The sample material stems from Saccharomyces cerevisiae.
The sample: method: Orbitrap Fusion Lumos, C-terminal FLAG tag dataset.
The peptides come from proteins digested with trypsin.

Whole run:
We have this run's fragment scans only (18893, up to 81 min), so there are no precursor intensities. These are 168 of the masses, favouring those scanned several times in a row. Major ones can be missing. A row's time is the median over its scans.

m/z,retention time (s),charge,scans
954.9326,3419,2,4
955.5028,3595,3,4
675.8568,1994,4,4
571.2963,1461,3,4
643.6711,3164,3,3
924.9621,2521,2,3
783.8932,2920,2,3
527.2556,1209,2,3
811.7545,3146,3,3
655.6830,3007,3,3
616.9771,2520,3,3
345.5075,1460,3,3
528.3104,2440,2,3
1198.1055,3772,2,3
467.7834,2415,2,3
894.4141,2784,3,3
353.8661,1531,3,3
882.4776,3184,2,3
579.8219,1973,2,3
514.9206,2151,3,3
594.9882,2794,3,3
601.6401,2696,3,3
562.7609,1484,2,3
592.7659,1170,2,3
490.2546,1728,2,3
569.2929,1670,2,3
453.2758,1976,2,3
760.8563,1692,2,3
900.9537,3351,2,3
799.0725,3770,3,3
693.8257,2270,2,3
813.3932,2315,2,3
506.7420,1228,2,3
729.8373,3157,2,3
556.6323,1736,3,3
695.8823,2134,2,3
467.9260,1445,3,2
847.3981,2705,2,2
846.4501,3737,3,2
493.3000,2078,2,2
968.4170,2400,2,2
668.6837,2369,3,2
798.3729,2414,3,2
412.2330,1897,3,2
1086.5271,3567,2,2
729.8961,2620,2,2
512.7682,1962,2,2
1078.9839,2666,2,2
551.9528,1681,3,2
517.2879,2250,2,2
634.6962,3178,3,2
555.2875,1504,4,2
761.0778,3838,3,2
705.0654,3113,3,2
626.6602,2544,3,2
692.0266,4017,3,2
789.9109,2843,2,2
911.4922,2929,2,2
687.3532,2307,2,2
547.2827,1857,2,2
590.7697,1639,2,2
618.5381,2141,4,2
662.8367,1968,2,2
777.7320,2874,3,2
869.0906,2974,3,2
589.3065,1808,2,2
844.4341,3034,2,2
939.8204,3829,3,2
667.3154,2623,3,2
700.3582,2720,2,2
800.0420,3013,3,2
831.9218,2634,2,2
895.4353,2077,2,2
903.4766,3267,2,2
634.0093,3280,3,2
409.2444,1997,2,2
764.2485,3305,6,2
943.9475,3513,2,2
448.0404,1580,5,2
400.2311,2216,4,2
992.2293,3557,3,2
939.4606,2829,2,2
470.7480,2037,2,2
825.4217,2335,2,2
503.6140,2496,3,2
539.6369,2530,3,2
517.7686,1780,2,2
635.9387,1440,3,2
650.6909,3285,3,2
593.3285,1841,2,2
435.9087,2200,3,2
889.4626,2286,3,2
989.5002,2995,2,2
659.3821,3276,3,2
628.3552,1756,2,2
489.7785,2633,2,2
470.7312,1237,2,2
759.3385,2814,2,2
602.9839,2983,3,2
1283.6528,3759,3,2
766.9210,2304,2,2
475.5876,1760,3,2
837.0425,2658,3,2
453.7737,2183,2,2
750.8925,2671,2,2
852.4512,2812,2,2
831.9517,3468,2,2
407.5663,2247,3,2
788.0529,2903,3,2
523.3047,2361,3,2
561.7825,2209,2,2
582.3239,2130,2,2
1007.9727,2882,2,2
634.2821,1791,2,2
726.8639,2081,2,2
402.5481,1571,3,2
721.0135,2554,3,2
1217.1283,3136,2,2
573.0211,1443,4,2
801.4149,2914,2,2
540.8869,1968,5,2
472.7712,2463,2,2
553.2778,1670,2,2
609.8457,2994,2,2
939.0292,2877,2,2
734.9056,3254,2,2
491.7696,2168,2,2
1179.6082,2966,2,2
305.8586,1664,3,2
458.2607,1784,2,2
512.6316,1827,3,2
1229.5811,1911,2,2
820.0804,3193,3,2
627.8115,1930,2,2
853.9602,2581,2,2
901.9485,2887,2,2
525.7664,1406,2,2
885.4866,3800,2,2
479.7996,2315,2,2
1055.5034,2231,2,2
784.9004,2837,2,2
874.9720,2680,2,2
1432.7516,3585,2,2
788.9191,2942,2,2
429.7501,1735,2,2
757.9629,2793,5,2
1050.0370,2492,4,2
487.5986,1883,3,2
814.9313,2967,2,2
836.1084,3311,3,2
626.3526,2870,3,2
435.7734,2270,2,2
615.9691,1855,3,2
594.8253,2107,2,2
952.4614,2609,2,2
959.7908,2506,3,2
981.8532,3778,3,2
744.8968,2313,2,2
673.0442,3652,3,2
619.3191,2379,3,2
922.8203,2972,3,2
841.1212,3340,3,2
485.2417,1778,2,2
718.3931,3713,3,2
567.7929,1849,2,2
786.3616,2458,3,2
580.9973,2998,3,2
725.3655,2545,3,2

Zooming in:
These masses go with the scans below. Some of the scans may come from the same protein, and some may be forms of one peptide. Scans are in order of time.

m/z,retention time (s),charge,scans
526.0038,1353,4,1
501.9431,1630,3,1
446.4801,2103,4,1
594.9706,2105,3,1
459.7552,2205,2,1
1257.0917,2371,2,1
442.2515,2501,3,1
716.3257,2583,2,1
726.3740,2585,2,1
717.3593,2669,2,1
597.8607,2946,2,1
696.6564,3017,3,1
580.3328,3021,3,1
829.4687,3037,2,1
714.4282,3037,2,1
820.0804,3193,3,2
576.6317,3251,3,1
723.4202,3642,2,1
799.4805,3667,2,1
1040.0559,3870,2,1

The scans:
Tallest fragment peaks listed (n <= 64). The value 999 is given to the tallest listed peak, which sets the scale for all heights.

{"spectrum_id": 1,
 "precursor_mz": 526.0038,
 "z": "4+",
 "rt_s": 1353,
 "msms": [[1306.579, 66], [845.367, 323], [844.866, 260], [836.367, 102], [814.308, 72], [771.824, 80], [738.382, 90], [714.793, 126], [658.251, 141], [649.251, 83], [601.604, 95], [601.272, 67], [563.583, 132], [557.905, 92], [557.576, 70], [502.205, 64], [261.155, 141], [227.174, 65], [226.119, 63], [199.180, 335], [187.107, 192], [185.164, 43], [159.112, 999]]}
Call: SVIISGTHSDNDHSYNINK
How sure: 0.90
Fragment matches: [(159.112, "a2"), (187.107, "b2"), (199.180, "int(II-CO)"), (227.174, "int(II)"), (261.155, "y2"), (502.205, "int(HSYN)"), (563.583, "y15+++"), (601.272, "y16+++"), (601.604, "y16+++ isotope"), (738.382, "y6"), (836.367, "y15-NH3++"), (844.866, "y15++"), (845.367, "y15++ isotope"), (1306.579, "y11")]

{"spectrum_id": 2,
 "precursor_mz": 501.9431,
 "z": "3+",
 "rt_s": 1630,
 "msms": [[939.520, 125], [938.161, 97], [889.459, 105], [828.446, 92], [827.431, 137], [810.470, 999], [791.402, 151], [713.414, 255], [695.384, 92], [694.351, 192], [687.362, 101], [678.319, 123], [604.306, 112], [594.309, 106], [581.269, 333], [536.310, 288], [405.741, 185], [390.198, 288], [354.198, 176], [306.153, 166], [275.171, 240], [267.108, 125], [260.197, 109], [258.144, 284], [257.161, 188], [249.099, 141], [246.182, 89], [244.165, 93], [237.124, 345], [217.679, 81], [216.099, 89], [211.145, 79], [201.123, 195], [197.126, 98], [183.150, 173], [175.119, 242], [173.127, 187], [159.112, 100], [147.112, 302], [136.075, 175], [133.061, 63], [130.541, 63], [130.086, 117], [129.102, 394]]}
Call: LSVQHEPPIIDQK
How sure: 0.99
Fragment matches: [(129.102, "y1-H2O"), (130.086, "y1-NH3"), (147.112, "y1"), (173.127, "a2"), (183.150, "int(PI-CO)"), (201.123, "b2"), (211.145, "int(PI)"), (249.099, "int(HE-H2O)"), (257.161, "y2-H2O"), (258.144, "y2-NH3"), (267.108, "int(HE)"), (275.171, "y2"), (390.198, "y3"), (405.741, "y7++"), (536.310, "int(PPIID)"), (594.309, "y10-NH3++"), (687.362, "y12-NH3++"), (694.351, "b6"), (713.414, "y6"), (791.402, "b7"), (810.470, "y7"), (939.520, "y8")]

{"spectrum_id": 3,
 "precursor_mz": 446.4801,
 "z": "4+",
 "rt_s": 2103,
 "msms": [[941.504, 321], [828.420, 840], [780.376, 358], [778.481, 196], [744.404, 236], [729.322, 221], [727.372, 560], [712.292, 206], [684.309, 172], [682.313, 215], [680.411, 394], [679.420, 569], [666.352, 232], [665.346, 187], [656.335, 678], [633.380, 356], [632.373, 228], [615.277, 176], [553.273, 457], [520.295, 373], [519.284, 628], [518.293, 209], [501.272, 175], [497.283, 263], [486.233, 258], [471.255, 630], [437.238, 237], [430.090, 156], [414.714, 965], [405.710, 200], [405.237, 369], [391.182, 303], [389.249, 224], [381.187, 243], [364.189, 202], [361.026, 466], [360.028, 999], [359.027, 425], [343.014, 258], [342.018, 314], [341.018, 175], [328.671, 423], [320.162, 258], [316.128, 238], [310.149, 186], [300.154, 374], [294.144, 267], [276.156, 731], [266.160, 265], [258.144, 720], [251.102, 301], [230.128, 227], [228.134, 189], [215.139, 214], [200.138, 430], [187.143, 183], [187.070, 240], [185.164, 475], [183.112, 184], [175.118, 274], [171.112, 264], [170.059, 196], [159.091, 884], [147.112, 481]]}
Call: IGEWENIITAHKDEK
How sure: 0.99
Fragment matches: [(147.112, "y1"), (159.091, "immonium W"), (171.112, "b2"), (187.070, "int(GE)"), (187.143, "int(IT-CO)"), (200.138, "int(NI-CO)"), (215.139, "int(IT)"), (228.134, "int(NI)"), (258.144, "y2-H2O"), (266.160, "int(HK)"), (276.156, "y2"), (300.154, "b3"), (310.149, "int(TAH)"), (316.128, "int(EW)"), (320.162, "y5-NH3++"), (328.671, "y5++"), (364.189, "y6++"), (381.187, "int(HKD)"), (391.182, "y3"), (405.710, "y7-H2O++"), (414.714, "y7++"), (471.255, "y8++"), (486.233, "b4"), (615.277, "b5"), (656.335, "y5"), (712.292, "b6-NH3"), (727.372, "y6"), (729.322, "b6"), (828.420, "y7"), (941.504, "y8")]

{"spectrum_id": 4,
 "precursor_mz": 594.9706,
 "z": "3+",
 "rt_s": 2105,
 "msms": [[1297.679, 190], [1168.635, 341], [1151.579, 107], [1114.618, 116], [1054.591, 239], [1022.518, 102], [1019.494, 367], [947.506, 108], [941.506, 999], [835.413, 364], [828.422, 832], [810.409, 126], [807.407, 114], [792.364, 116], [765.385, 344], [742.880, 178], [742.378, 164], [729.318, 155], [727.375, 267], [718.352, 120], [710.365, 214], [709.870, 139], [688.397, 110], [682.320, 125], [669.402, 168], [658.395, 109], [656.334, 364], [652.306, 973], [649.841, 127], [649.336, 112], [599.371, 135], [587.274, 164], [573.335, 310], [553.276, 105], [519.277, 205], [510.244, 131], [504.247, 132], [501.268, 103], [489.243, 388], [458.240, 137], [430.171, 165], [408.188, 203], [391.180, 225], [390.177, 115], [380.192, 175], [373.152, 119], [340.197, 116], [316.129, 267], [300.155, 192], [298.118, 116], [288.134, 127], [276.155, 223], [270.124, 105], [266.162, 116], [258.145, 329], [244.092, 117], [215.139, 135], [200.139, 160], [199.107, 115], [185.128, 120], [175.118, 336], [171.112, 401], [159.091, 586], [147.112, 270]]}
Same neutral mass as scan 3, at another charge and at about the same time. Shared peaks include scan 3's b6, y1, y2, y3, y5, y6, y7 and y8.
Call: IGEWENIITAHKDEK
How sure: 0.99
Fragment matches: [(147.112, "y1"), (159.091, "immonium W"), (171.112, "b2"), (215.139, "int(IT)"), (244.092, "int(EN)"), (258.145, "y2-H2O"), (266.162, "int(HK)"), (276.155, "y2"), (288.134, "int(EW-CO)"), (298.118, "int(EW-H2O)"), (300.155, "b3"), (316.129, "int(EW)"), (373.152, "int(GEW)"), (391.180, "y3"), (430.171, "int(WEN)"), (501.268, "y4-H2O"), (519.277, "y4"), (649.336, "y11++"), (649.841, "y11++ isotope"), (656.334, "y5"), (727.375, "y6"), (729.318, "b6"), (742.378, "y12++"), (742.880, "y12++ isotope"), (810.409, "y7-H2O"), (828.422, "y7"), (835.413, "y14++"), (941.506, "y8"), (1054.591, "y9"), (1168.635, "y10"), (1297.679, "y11")]

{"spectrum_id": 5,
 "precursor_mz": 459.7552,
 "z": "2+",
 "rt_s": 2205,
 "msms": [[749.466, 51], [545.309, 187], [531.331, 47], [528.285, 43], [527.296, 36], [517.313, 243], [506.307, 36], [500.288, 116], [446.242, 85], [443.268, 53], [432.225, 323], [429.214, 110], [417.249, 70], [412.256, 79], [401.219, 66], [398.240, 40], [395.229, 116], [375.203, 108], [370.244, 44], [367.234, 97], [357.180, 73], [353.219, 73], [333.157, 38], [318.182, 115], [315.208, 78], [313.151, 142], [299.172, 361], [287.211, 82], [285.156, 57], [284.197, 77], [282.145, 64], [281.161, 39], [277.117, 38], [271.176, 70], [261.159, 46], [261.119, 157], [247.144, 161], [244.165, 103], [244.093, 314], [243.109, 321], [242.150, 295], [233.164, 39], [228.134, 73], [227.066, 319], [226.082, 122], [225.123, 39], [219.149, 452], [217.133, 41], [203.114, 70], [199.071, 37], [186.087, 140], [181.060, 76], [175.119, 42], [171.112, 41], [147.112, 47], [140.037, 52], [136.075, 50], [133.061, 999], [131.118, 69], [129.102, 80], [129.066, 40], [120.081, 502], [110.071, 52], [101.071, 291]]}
Call: YPIQIER
How sure: 0.90
Fragment matches: [(101.071, "immonium Q"), (136.075, "immonium Y"), (175.119, "y1"), (243.109, "b2-H2O"), (261.119, "b2"), (417.249, "y3"), (527.296, "y4-H2O"), (528.285, "y4-NH3"), (545.309, "y4")]

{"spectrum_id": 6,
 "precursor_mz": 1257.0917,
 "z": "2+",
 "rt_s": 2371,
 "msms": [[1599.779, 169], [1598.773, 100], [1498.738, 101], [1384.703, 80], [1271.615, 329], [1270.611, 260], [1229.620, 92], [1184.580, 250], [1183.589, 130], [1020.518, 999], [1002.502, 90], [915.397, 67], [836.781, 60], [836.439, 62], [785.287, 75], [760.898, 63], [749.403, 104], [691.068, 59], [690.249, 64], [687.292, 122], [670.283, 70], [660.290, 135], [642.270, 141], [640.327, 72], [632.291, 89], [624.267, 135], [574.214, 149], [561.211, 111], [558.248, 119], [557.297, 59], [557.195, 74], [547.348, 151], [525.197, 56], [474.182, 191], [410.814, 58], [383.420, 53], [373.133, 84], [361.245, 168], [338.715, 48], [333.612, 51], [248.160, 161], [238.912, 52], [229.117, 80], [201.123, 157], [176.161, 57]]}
Call: DISNQEDITNISYPSSSDSVLTK
How sure: 0.99
Fragment matches: [(201.123, "a2"), (229.117, "b2"), (248.160, "y2"), (361.245, "y3"), (373.133, "int(QED)"), (474.182, "int(PSSSD)"), (547.348, "y5"), (558.248, "b5"), (561.211, "int(PSSSDS)"), (687.292, "b6"), (749.403, "y7"), (785.287, "b7-NH3"), (836.439, "y8"), (915.397, "b8"), (1002.502, "y10-H2O"), (1020.518, "y10"), (1183.589, "y11"), (1270.611, "y12"), (1271.615, "y12 isotope"), (1598.773, "y15"), (1599.779, "y15 isotope")]

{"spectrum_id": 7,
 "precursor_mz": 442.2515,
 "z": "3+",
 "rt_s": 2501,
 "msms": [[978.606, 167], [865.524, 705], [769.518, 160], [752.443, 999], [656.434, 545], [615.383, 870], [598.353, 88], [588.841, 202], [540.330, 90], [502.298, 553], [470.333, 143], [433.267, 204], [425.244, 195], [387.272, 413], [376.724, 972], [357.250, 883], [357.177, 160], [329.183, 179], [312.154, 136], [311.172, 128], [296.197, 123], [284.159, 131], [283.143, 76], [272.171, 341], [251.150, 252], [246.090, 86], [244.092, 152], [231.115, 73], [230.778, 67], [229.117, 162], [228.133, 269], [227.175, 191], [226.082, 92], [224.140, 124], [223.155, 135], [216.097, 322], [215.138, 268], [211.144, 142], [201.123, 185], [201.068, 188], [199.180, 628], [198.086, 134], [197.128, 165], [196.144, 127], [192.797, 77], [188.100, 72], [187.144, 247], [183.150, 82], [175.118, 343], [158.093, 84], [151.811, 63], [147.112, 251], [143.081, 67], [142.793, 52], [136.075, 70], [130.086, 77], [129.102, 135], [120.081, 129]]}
Call: MNTLLHLDVIR
How sure: 0.99
Fragment matches: [(158.093, "y1-NH3"), (175.118, "y1"), (187.144, "int(TL-CO)"), (197.128, "int(TL-H2O)"), (198.086, "int(NT-H2O)"), (199.180, "int(LL-CO)"), (201.123, "int(LD-CO)"), (215.138, "int(TL)"), (216.097, "int(NT)"), (223.155, "int(LH-CO)"), (227.175, "int(LL)"), (229.117, "int(LD)"), (246.090, "b2"), (251.150, "int(LH)"), (311.172, "int(NTL-H2O)"), (329.183, "int(NTL)"), (376.724, "y6++"), (387.272, "y3"), (433.267, "y7++"), (502.298, "y4"), (540.330, "y9++"), (588.841, "y10-NH3++"), (598.353, "y5-NH3"), (615.383, "y5"), (752.443, "y6"), (865.524, "y7"), (978.606, "y8")]

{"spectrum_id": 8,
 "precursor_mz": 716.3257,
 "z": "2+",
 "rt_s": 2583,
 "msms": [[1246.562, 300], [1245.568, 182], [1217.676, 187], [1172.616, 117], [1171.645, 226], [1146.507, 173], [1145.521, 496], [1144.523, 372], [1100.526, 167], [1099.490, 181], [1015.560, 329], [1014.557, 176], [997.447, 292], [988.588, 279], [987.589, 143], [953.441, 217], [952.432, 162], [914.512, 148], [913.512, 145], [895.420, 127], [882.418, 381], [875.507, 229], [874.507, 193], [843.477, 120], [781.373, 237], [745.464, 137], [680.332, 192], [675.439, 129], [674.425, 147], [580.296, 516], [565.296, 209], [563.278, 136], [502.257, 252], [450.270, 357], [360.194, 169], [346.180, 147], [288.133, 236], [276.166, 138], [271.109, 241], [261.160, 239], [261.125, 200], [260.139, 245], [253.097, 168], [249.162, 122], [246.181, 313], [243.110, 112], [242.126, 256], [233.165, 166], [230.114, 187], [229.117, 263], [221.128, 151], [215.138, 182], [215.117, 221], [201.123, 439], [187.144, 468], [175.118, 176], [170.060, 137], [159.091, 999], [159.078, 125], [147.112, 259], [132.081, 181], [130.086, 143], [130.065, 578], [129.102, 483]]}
Call: WTFDTTDDGFVK
How sure: 0.99
Fragment matches: [(129.102, "y1-H2O"), (130.086, "y1-NH3"), (147.112, "y1"), (159.091, "immonium W"), (246.181, "y2"), (260.139, "a2"), (288.133, "b2"), (450.270, "y4"), (565.296, "y5"), (680.332, "y6"), (781.373, "y7"), (882.418, "y8"), (997.447, "y9"), (1144.523, "y10"), (1145.521, "y10 isotope"), (1245.568, "y11")]
Looks chimeric with: VELKDSVFEFGWEPHGNR, 3+, precursor 716.02. Ions: y1 175.118, b2 229.117, y3 346.180, y5 580.296, y7 895.420, y8 952.432

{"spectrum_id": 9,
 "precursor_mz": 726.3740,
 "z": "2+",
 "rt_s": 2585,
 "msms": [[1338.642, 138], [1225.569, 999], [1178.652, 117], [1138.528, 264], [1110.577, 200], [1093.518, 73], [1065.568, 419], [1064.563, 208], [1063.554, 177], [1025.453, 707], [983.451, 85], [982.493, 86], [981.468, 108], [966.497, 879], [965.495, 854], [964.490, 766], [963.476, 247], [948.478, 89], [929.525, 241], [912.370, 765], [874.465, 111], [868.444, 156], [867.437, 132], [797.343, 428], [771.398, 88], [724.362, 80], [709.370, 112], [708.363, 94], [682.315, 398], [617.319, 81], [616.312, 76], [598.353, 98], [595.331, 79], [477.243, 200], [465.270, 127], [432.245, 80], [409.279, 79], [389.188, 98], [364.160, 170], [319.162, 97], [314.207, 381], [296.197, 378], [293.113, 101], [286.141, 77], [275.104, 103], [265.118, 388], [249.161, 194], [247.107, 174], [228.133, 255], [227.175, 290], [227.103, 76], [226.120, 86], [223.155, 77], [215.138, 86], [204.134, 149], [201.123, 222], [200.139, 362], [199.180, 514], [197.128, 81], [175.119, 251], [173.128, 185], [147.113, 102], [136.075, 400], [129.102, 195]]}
Call: ILSLLDDTENYR
How sure: 0.99
Fragment matches: [(136.075, "immonium Y"), (175.119, "y1"), (199.180, "a2"), (227.175, "b2"), (296.197, "b3-H2O"), (314.207, "b3"), (409.279, "b4-H2O"), (682.315, "y5"), (797.343, "y6"), (912.370, "y7"), (1025.453, "y8"), (1138.528, "y9"), (1225.569, "y10"), (1338.642, "y11")]

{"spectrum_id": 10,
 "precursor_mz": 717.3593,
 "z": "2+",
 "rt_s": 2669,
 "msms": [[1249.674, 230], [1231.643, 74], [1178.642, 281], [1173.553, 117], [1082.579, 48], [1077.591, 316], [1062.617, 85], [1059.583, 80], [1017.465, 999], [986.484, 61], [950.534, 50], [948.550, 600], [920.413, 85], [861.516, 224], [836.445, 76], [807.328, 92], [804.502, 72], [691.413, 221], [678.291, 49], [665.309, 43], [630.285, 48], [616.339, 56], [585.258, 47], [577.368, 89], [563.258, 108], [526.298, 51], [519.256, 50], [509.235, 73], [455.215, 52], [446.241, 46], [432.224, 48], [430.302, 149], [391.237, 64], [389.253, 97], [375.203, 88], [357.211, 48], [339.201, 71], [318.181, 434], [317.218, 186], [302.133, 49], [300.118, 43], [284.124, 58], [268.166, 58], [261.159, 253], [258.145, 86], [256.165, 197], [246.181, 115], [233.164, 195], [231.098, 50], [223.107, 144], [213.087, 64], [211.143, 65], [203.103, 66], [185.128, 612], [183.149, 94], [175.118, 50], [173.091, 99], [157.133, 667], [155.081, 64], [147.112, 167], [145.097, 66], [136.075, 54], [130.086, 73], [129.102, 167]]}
Call: IFGVPLEDVC[Carbamidomethyl]ER
How sure: 0.99
Fragment matches: [(175.118, "y1"), (233.164, "a2"), (261.159, "b2"), (318.181, "b3"), (455.215, "int(PLED)"), (509.235, "y8++"), (563.258, "y4"), (678.291, "y5"), (807.328, "y6"), (920.413, "y7"), (1017.465, "y8"), (1173.553, "y10")]
Looks chimeric with: ALATESGINFLAVK, 2+, precursor 717.40. Ions: y1 147.112, b2 185.128, y2 246.181, b3 256.165, y3 317.218, b4 357.211, y4 430.302, y5 577.368, y6 691.413, y7 804.502, y8 861.516, y9 948.550, y10 1077.591, y11 1178.642, y12 1249.674

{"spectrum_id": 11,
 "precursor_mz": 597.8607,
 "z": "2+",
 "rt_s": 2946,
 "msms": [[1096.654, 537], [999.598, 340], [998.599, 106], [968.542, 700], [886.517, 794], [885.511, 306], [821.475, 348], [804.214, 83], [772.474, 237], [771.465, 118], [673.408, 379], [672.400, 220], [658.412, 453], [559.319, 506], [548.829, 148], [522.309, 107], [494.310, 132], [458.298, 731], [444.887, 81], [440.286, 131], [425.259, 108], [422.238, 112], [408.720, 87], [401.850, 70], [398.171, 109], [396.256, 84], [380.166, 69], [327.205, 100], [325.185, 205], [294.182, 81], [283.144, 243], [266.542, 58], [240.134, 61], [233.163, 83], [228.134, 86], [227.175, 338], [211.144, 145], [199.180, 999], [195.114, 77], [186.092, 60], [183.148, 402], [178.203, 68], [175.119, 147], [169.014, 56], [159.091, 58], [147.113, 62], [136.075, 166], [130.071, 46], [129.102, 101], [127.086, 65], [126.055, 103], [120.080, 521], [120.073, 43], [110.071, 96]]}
Call: LIFYSLPTIK
How sure: 0.99
Fragment matches: [(120.080, "immonium F"), (129.102, "y1-H2O"), (136.075, "immonium Y"), (147.113, "y1"), (199.180, "a2"), (227.175, "b2"), (398.171, "int(FYS)"), (440.286, "y4-H2O"), (458.298, "y4"), (658.412, "y6"), (821.475, "y7"), (968.542, "y8")]

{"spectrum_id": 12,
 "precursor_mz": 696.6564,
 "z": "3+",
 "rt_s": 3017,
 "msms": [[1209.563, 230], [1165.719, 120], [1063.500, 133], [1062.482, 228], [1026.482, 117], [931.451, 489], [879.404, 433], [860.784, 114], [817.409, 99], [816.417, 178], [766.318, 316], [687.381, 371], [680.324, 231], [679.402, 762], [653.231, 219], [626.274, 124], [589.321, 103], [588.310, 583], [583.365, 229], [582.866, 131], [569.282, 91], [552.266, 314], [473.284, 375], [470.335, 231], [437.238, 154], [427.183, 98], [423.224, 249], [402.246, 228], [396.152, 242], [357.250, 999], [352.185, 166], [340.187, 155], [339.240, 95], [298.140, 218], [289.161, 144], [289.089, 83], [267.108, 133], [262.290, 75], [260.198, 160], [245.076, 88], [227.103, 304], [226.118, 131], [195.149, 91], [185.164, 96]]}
Call: EHEPC[Carbamidomethyl]IIFMDEVDAIGGR
How sure: 0.99
Fragment matches: [(227.103, "int(EP)"), (245.076, "int(DE)"), (267.108, "b2"), (289.161, "y3"), (396.152, "b3"), (402.246, "y4"), (473.284, "y5"), (588.310, "y6"), (653.231, "b5"), (687.381, "y7"), (766.318, "b6"), (816.417, "y8"), (879.404, "b7"), (931.451, "y9"), (1026.482, "b8"), (1062.482, "y10"), (1209.563, "y11")]

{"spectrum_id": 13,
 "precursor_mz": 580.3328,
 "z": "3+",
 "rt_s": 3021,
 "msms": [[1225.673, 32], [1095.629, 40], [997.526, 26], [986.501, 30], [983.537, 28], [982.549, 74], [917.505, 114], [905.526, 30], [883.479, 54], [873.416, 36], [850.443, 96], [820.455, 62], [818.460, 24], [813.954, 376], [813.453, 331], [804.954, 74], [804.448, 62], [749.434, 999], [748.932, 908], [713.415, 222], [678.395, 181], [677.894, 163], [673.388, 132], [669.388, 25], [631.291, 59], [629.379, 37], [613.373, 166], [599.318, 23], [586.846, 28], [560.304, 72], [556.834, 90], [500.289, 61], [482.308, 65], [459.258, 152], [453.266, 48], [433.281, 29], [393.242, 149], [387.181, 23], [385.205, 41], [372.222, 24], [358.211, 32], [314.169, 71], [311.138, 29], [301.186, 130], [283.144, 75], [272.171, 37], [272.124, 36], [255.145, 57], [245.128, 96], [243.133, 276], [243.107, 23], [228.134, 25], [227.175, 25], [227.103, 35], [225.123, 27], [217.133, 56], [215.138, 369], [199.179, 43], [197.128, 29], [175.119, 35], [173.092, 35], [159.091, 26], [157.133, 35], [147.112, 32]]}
Call: LEAAELLVDRFPLPR
How sure: 0.99
Fragment matches: [(175.119, "y1"), (199.179, "int(LL-CO)"), (215.138, "a2"), (217.133, "int(FP-CO)"), (225.123, "b2-H2O"), (227.175, "int(LL)"), (243.133, "b2"), (245.128, "int(FP)"), (255.145, "y2-NH3"), (272.124, "int(EAA)"), (272.171, "y2"), (314.169, "b3"), (358.211, "int(FPL)"), (385.205, "b4"), (393.242, "y6++"), (482.308, "y4"), (500.289, "y8++"), (556.834, "y9++"), (613.373, "y10++"), (629.379, "y5"), (669.388, "y11-NH3++"), (677.894, "y11++"), (678.395, "y11++ isotope"), (713.415, "y12++"), (748.932, "y13++"), (749.434, "y13++ isotope"), (804.448, "y14-H2O++"), (804.954, "y14-H2O++ isotope"), (813.453, "y14++"), (813.954, "y14++ isotope"), (883.479, "y7-NH3"), (982.549, "y8-NH3"), (1095.629, "y9-NH3")]

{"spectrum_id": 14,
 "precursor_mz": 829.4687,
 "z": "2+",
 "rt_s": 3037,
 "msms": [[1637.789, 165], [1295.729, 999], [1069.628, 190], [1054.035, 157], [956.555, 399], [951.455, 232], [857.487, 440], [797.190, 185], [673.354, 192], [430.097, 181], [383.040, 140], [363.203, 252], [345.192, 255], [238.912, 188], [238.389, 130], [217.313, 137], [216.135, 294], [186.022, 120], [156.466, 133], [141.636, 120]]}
Call: SKFPEIVALAIENAR
How sure: 0.90
Fragment matches: [(216.135, "b2"), (345.192, "b3-H2O"), (363.203, "b3"), (673.354, "y6"), (857.487, "y8"), (956.555, "y9"), (1069.628, "y10"), (1295.729, "y12")]

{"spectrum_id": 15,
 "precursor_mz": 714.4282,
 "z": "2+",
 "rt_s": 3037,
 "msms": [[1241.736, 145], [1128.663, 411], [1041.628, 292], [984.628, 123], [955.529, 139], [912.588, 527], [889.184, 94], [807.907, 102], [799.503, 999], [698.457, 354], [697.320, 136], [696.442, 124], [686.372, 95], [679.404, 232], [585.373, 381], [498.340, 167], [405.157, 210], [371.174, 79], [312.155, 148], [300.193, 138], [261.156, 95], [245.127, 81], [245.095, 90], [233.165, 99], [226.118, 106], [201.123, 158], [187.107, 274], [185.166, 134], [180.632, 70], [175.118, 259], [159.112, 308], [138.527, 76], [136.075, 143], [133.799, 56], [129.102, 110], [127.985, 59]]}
Call: SVLSEITISPIIR
How sure: 0.99
Fragment matches: [(159.112, "a2"), (175.118, "y1"), (187.107, "b2"), (201.123, "int(LS)"), (300.193, "b3"), (498.340, "y4"), (585.373, "y5"), (698.457, "y6"), (799.503, "y7"), (912.588, "y8"), (1041.628, "y9"), (1128.663, "y10"), (1241.736, "y11")]

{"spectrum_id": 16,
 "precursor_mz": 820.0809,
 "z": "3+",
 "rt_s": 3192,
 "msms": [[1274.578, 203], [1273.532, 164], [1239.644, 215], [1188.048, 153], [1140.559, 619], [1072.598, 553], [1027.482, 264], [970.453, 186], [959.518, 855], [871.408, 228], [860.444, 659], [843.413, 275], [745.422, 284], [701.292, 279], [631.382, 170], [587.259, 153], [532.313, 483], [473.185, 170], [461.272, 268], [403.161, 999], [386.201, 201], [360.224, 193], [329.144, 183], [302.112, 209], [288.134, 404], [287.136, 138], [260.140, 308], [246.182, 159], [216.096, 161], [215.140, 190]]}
Call: TWDLPTGGC[Carbamidomethyl]IDGIIVDNVATNVK
How sure: 0.99
Fragment matches: [(246.182, "y2"), (260.140, "a2"), (287.136, "int(ATN)"), (288.134, "b2"), (302.112, "int(WD)"), (329.144, "int(VDN)"), (360.224, "y3"), (386.201, "int(NVAT)"), (403.161, "b3"), (461.272, "y4"), (473.185, "int(PTGGC[Carbamidomethyl])"), (532.313, "y5"), (631.382, "y6"), (745.422, "y7"), (843.413, "y8-NH3"), (860.444, "y8"), (959.518, "y9"), (1072.598, "y10")]

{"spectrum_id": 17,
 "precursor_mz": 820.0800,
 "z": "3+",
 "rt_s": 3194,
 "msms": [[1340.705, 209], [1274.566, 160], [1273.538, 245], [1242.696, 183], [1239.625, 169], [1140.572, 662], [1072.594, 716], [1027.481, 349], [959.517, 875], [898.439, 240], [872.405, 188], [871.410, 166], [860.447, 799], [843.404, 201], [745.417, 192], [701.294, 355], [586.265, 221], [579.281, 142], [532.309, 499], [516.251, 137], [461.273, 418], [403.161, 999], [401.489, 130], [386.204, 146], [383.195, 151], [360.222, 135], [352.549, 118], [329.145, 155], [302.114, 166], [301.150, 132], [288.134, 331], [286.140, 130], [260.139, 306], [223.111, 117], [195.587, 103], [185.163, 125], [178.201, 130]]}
The same precursor as scan 16 and at about the same time. The peaks in common include scan 16's b3, y3, y4, y5, y7, y8, y9 and y10.
Call: TWDLPTGGC[Carbamidomethyl]IDGIIVDNVATNVK
How sure: 0.99
Fragment matches: [(260.139, "a2"), (286.140, "int(IDG)"), (288.134, "b2"), (302.114, "int(WD)"), (329.145, "int(VDN)"), (360.222, "y3"), (386.204, "int(NVAT)"), (403.161, "b3"), (461.273, "y4"), (516.251, "b4"), (532.309, "y5"), (586.265, "int(PTGGC[Carbamidomethyl]I)"), (745.417, "y7"), (843.404, "y8-NH3"), (860.447, "y8"), (959.517, "y9"), (1072.594, "y10"), (1242.696, "y12"), (1273.538, "b12"), (1340.705, "y13-NH3")]

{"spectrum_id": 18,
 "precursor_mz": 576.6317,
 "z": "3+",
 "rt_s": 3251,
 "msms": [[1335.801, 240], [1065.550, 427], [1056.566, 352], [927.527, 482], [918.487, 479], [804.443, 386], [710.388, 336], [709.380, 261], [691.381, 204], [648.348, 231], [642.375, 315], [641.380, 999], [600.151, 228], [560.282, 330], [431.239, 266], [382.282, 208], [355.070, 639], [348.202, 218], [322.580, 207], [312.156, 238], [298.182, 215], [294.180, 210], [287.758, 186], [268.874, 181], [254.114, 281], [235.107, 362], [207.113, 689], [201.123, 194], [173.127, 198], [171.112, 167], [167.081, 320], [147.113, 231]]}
Call: ESLVSFFNYPLHFK
How sure: 0.99
Fragment matches: [(147.113, "y1"), (294.180, "y2"), (312.156, "b3-H2O"), (348.202, "int(PLH)"), (431.239, "y3"), (641.380, "y5"), (804.443, "y6"), (918.487, "y7"), (1065.550, "y8")]

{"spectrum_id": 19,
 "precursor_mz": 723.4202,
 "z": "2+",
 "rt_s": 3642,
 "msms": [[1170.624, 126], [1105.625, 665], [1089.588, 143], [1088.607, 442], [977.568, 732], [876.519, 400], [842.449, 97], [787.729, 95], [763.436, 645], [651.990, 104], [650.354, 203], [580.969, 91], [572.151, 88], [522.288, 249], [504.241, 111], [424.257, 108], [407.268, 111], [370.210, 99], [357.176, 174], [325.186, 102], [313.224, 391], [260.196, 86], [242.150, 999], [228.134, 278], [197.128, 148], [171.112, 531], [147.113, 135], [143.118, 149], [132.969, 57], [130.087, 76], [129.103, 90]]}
Call: LGAVQTILQDFIK
How sure: 0.99
Fragment matches: [(129.103, "y1-H2O"), (130.087, "y1-NH3"), (143.118, "a2"), (147.113, "y1"), (171.112, "b2"), (228.134, "int(VQ)"), (242.150, "b3"), (260.196, "y2"), (357.176, "int(LQD)"), (407.268, "y3"), (522.288, "y4"), (650.354, "y5"), (763.436, "y6"), (876.519, "y7"), (977.568, "y8"), (1088.607, "y9-NH3"), (1105.625, "y9")]

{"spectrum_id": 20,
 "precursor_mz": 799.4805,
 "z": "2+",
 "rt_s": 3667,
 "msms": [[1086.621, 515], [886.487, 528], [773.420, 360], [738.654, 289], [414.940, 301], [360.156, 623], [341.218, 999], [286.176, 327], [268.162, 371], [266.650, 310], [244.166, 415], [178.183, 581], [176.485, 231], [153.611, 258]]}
Call: VVSLLSILIASPTER
How sure: 0.90
Fragment matches: [(268.162, "b3-H2O"), (286.176, "b3"), (773.420, "y7"), (886.487, "y8"), (1086.621, "y10")]

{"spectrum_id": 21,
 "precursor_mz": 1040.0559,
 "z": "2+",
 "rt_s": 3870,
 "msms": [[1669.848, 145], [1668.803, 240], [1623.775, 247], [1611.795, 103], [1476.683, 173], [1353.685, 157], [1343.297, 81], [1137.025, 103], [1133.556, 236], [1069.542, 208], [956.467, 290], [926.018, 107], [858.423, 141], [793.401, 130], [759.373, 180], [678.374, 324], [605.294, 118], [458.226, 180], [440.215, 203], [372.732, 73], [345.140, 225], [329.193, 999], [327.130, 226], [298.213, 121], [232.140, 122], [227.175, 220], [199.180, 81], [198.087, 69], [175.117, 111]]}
Call: ILALGGNSGNIIYDWFIGR
How sure: 0.99
Fragment matches: [(175.117, "y1"), (199.180, "a2"), (227.175, "b2"), (232.140, "y2"), (298.213, "b3"), (678.374, "y5"), (793.401, "y6"), (956.467, "y7"), (1069.542, "y8"), (1353.685, "y11"), (1611.795, "y14"), (1668.803, "y15")]

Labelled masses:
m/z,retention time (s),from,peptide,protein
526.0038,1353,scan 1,SVIISGTHSDNDHSYNINK,BEM2
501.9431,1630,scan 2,LSVQHEPPIIDQK,BEM2
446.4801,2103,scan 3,IGEWENIITAHKDEK,UTP21
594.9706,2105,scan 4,IGEWENIITAHKDEK,UTP21
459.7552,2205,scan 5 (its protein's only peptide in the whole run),YPIQIER,GLO1 (rests on one peptide)
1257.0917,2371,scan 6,DISNQEDITNISYPSSSDSVLTK,MRPS18
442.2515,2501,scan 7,MNTLLHLDVIR,UTP21
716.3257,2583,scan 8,WTFDTTDDGFVK,UTP21
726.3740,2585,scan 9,ILSLLDDTENYR,APL3
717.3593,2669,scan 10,IFGVPLEDVC[Carbamidomethyl]ER,BEM2
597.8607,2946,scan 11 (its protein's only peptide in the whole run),LIFYSLPTIK,MMS1 (rests on one peptide)
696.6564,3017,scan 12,EHEPC[Carbamidomethyl]IIFMDEVDAIGGR,RPT4
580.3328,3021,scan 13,LEAAELLVDRFPLPR,SEC23
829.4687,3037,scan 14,SKFPEIVALAIENAR,UTP21
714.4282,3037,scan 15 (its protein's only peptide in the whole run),SVLSEITISPIIR,LEU3 (rests on one peptide)
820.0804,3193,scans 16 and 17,TWDLPTGGC[Carbamidomethyl]IDGIIVDNVATNVK,UTP21
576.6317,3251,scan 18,ESLVSFFNYPLHFK,BEM2
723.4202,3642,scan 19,LGAVQTILQDFIK,BEM2
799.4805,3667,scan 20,VVSLLSILIASPTER,APL3
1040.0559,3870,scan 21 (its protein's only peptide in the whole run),ILALGGNSGNIIYDWFIGR,ERG24 (rests on one peptide)

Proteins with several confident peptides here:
- Scans 1, 2, 10, 18 and 19: 5 peptides of GTPase-activating protein BEM2/IPL2 (BEM2, P39960). These scans cover residues 852-864, 1414-1427, 1768-1786, 1964-1975 and 2147-2159 of its 2167 residues.
- Scans 3, 4, 7, 8, 14, 16 and 17: 5 peptides of U3 small nucleolar RNA-associated protein 21 (UTP21, Q06078). These scans cover residues 409-438, 453-464, 611-633 and 731-741 of its 939 residues.
- Scans 9 and 20: 2 peptides of AP-2 complex subunit alpha (APL3, P38065). These scans cover residues 225-236 and 302-316 of its 1025 residues.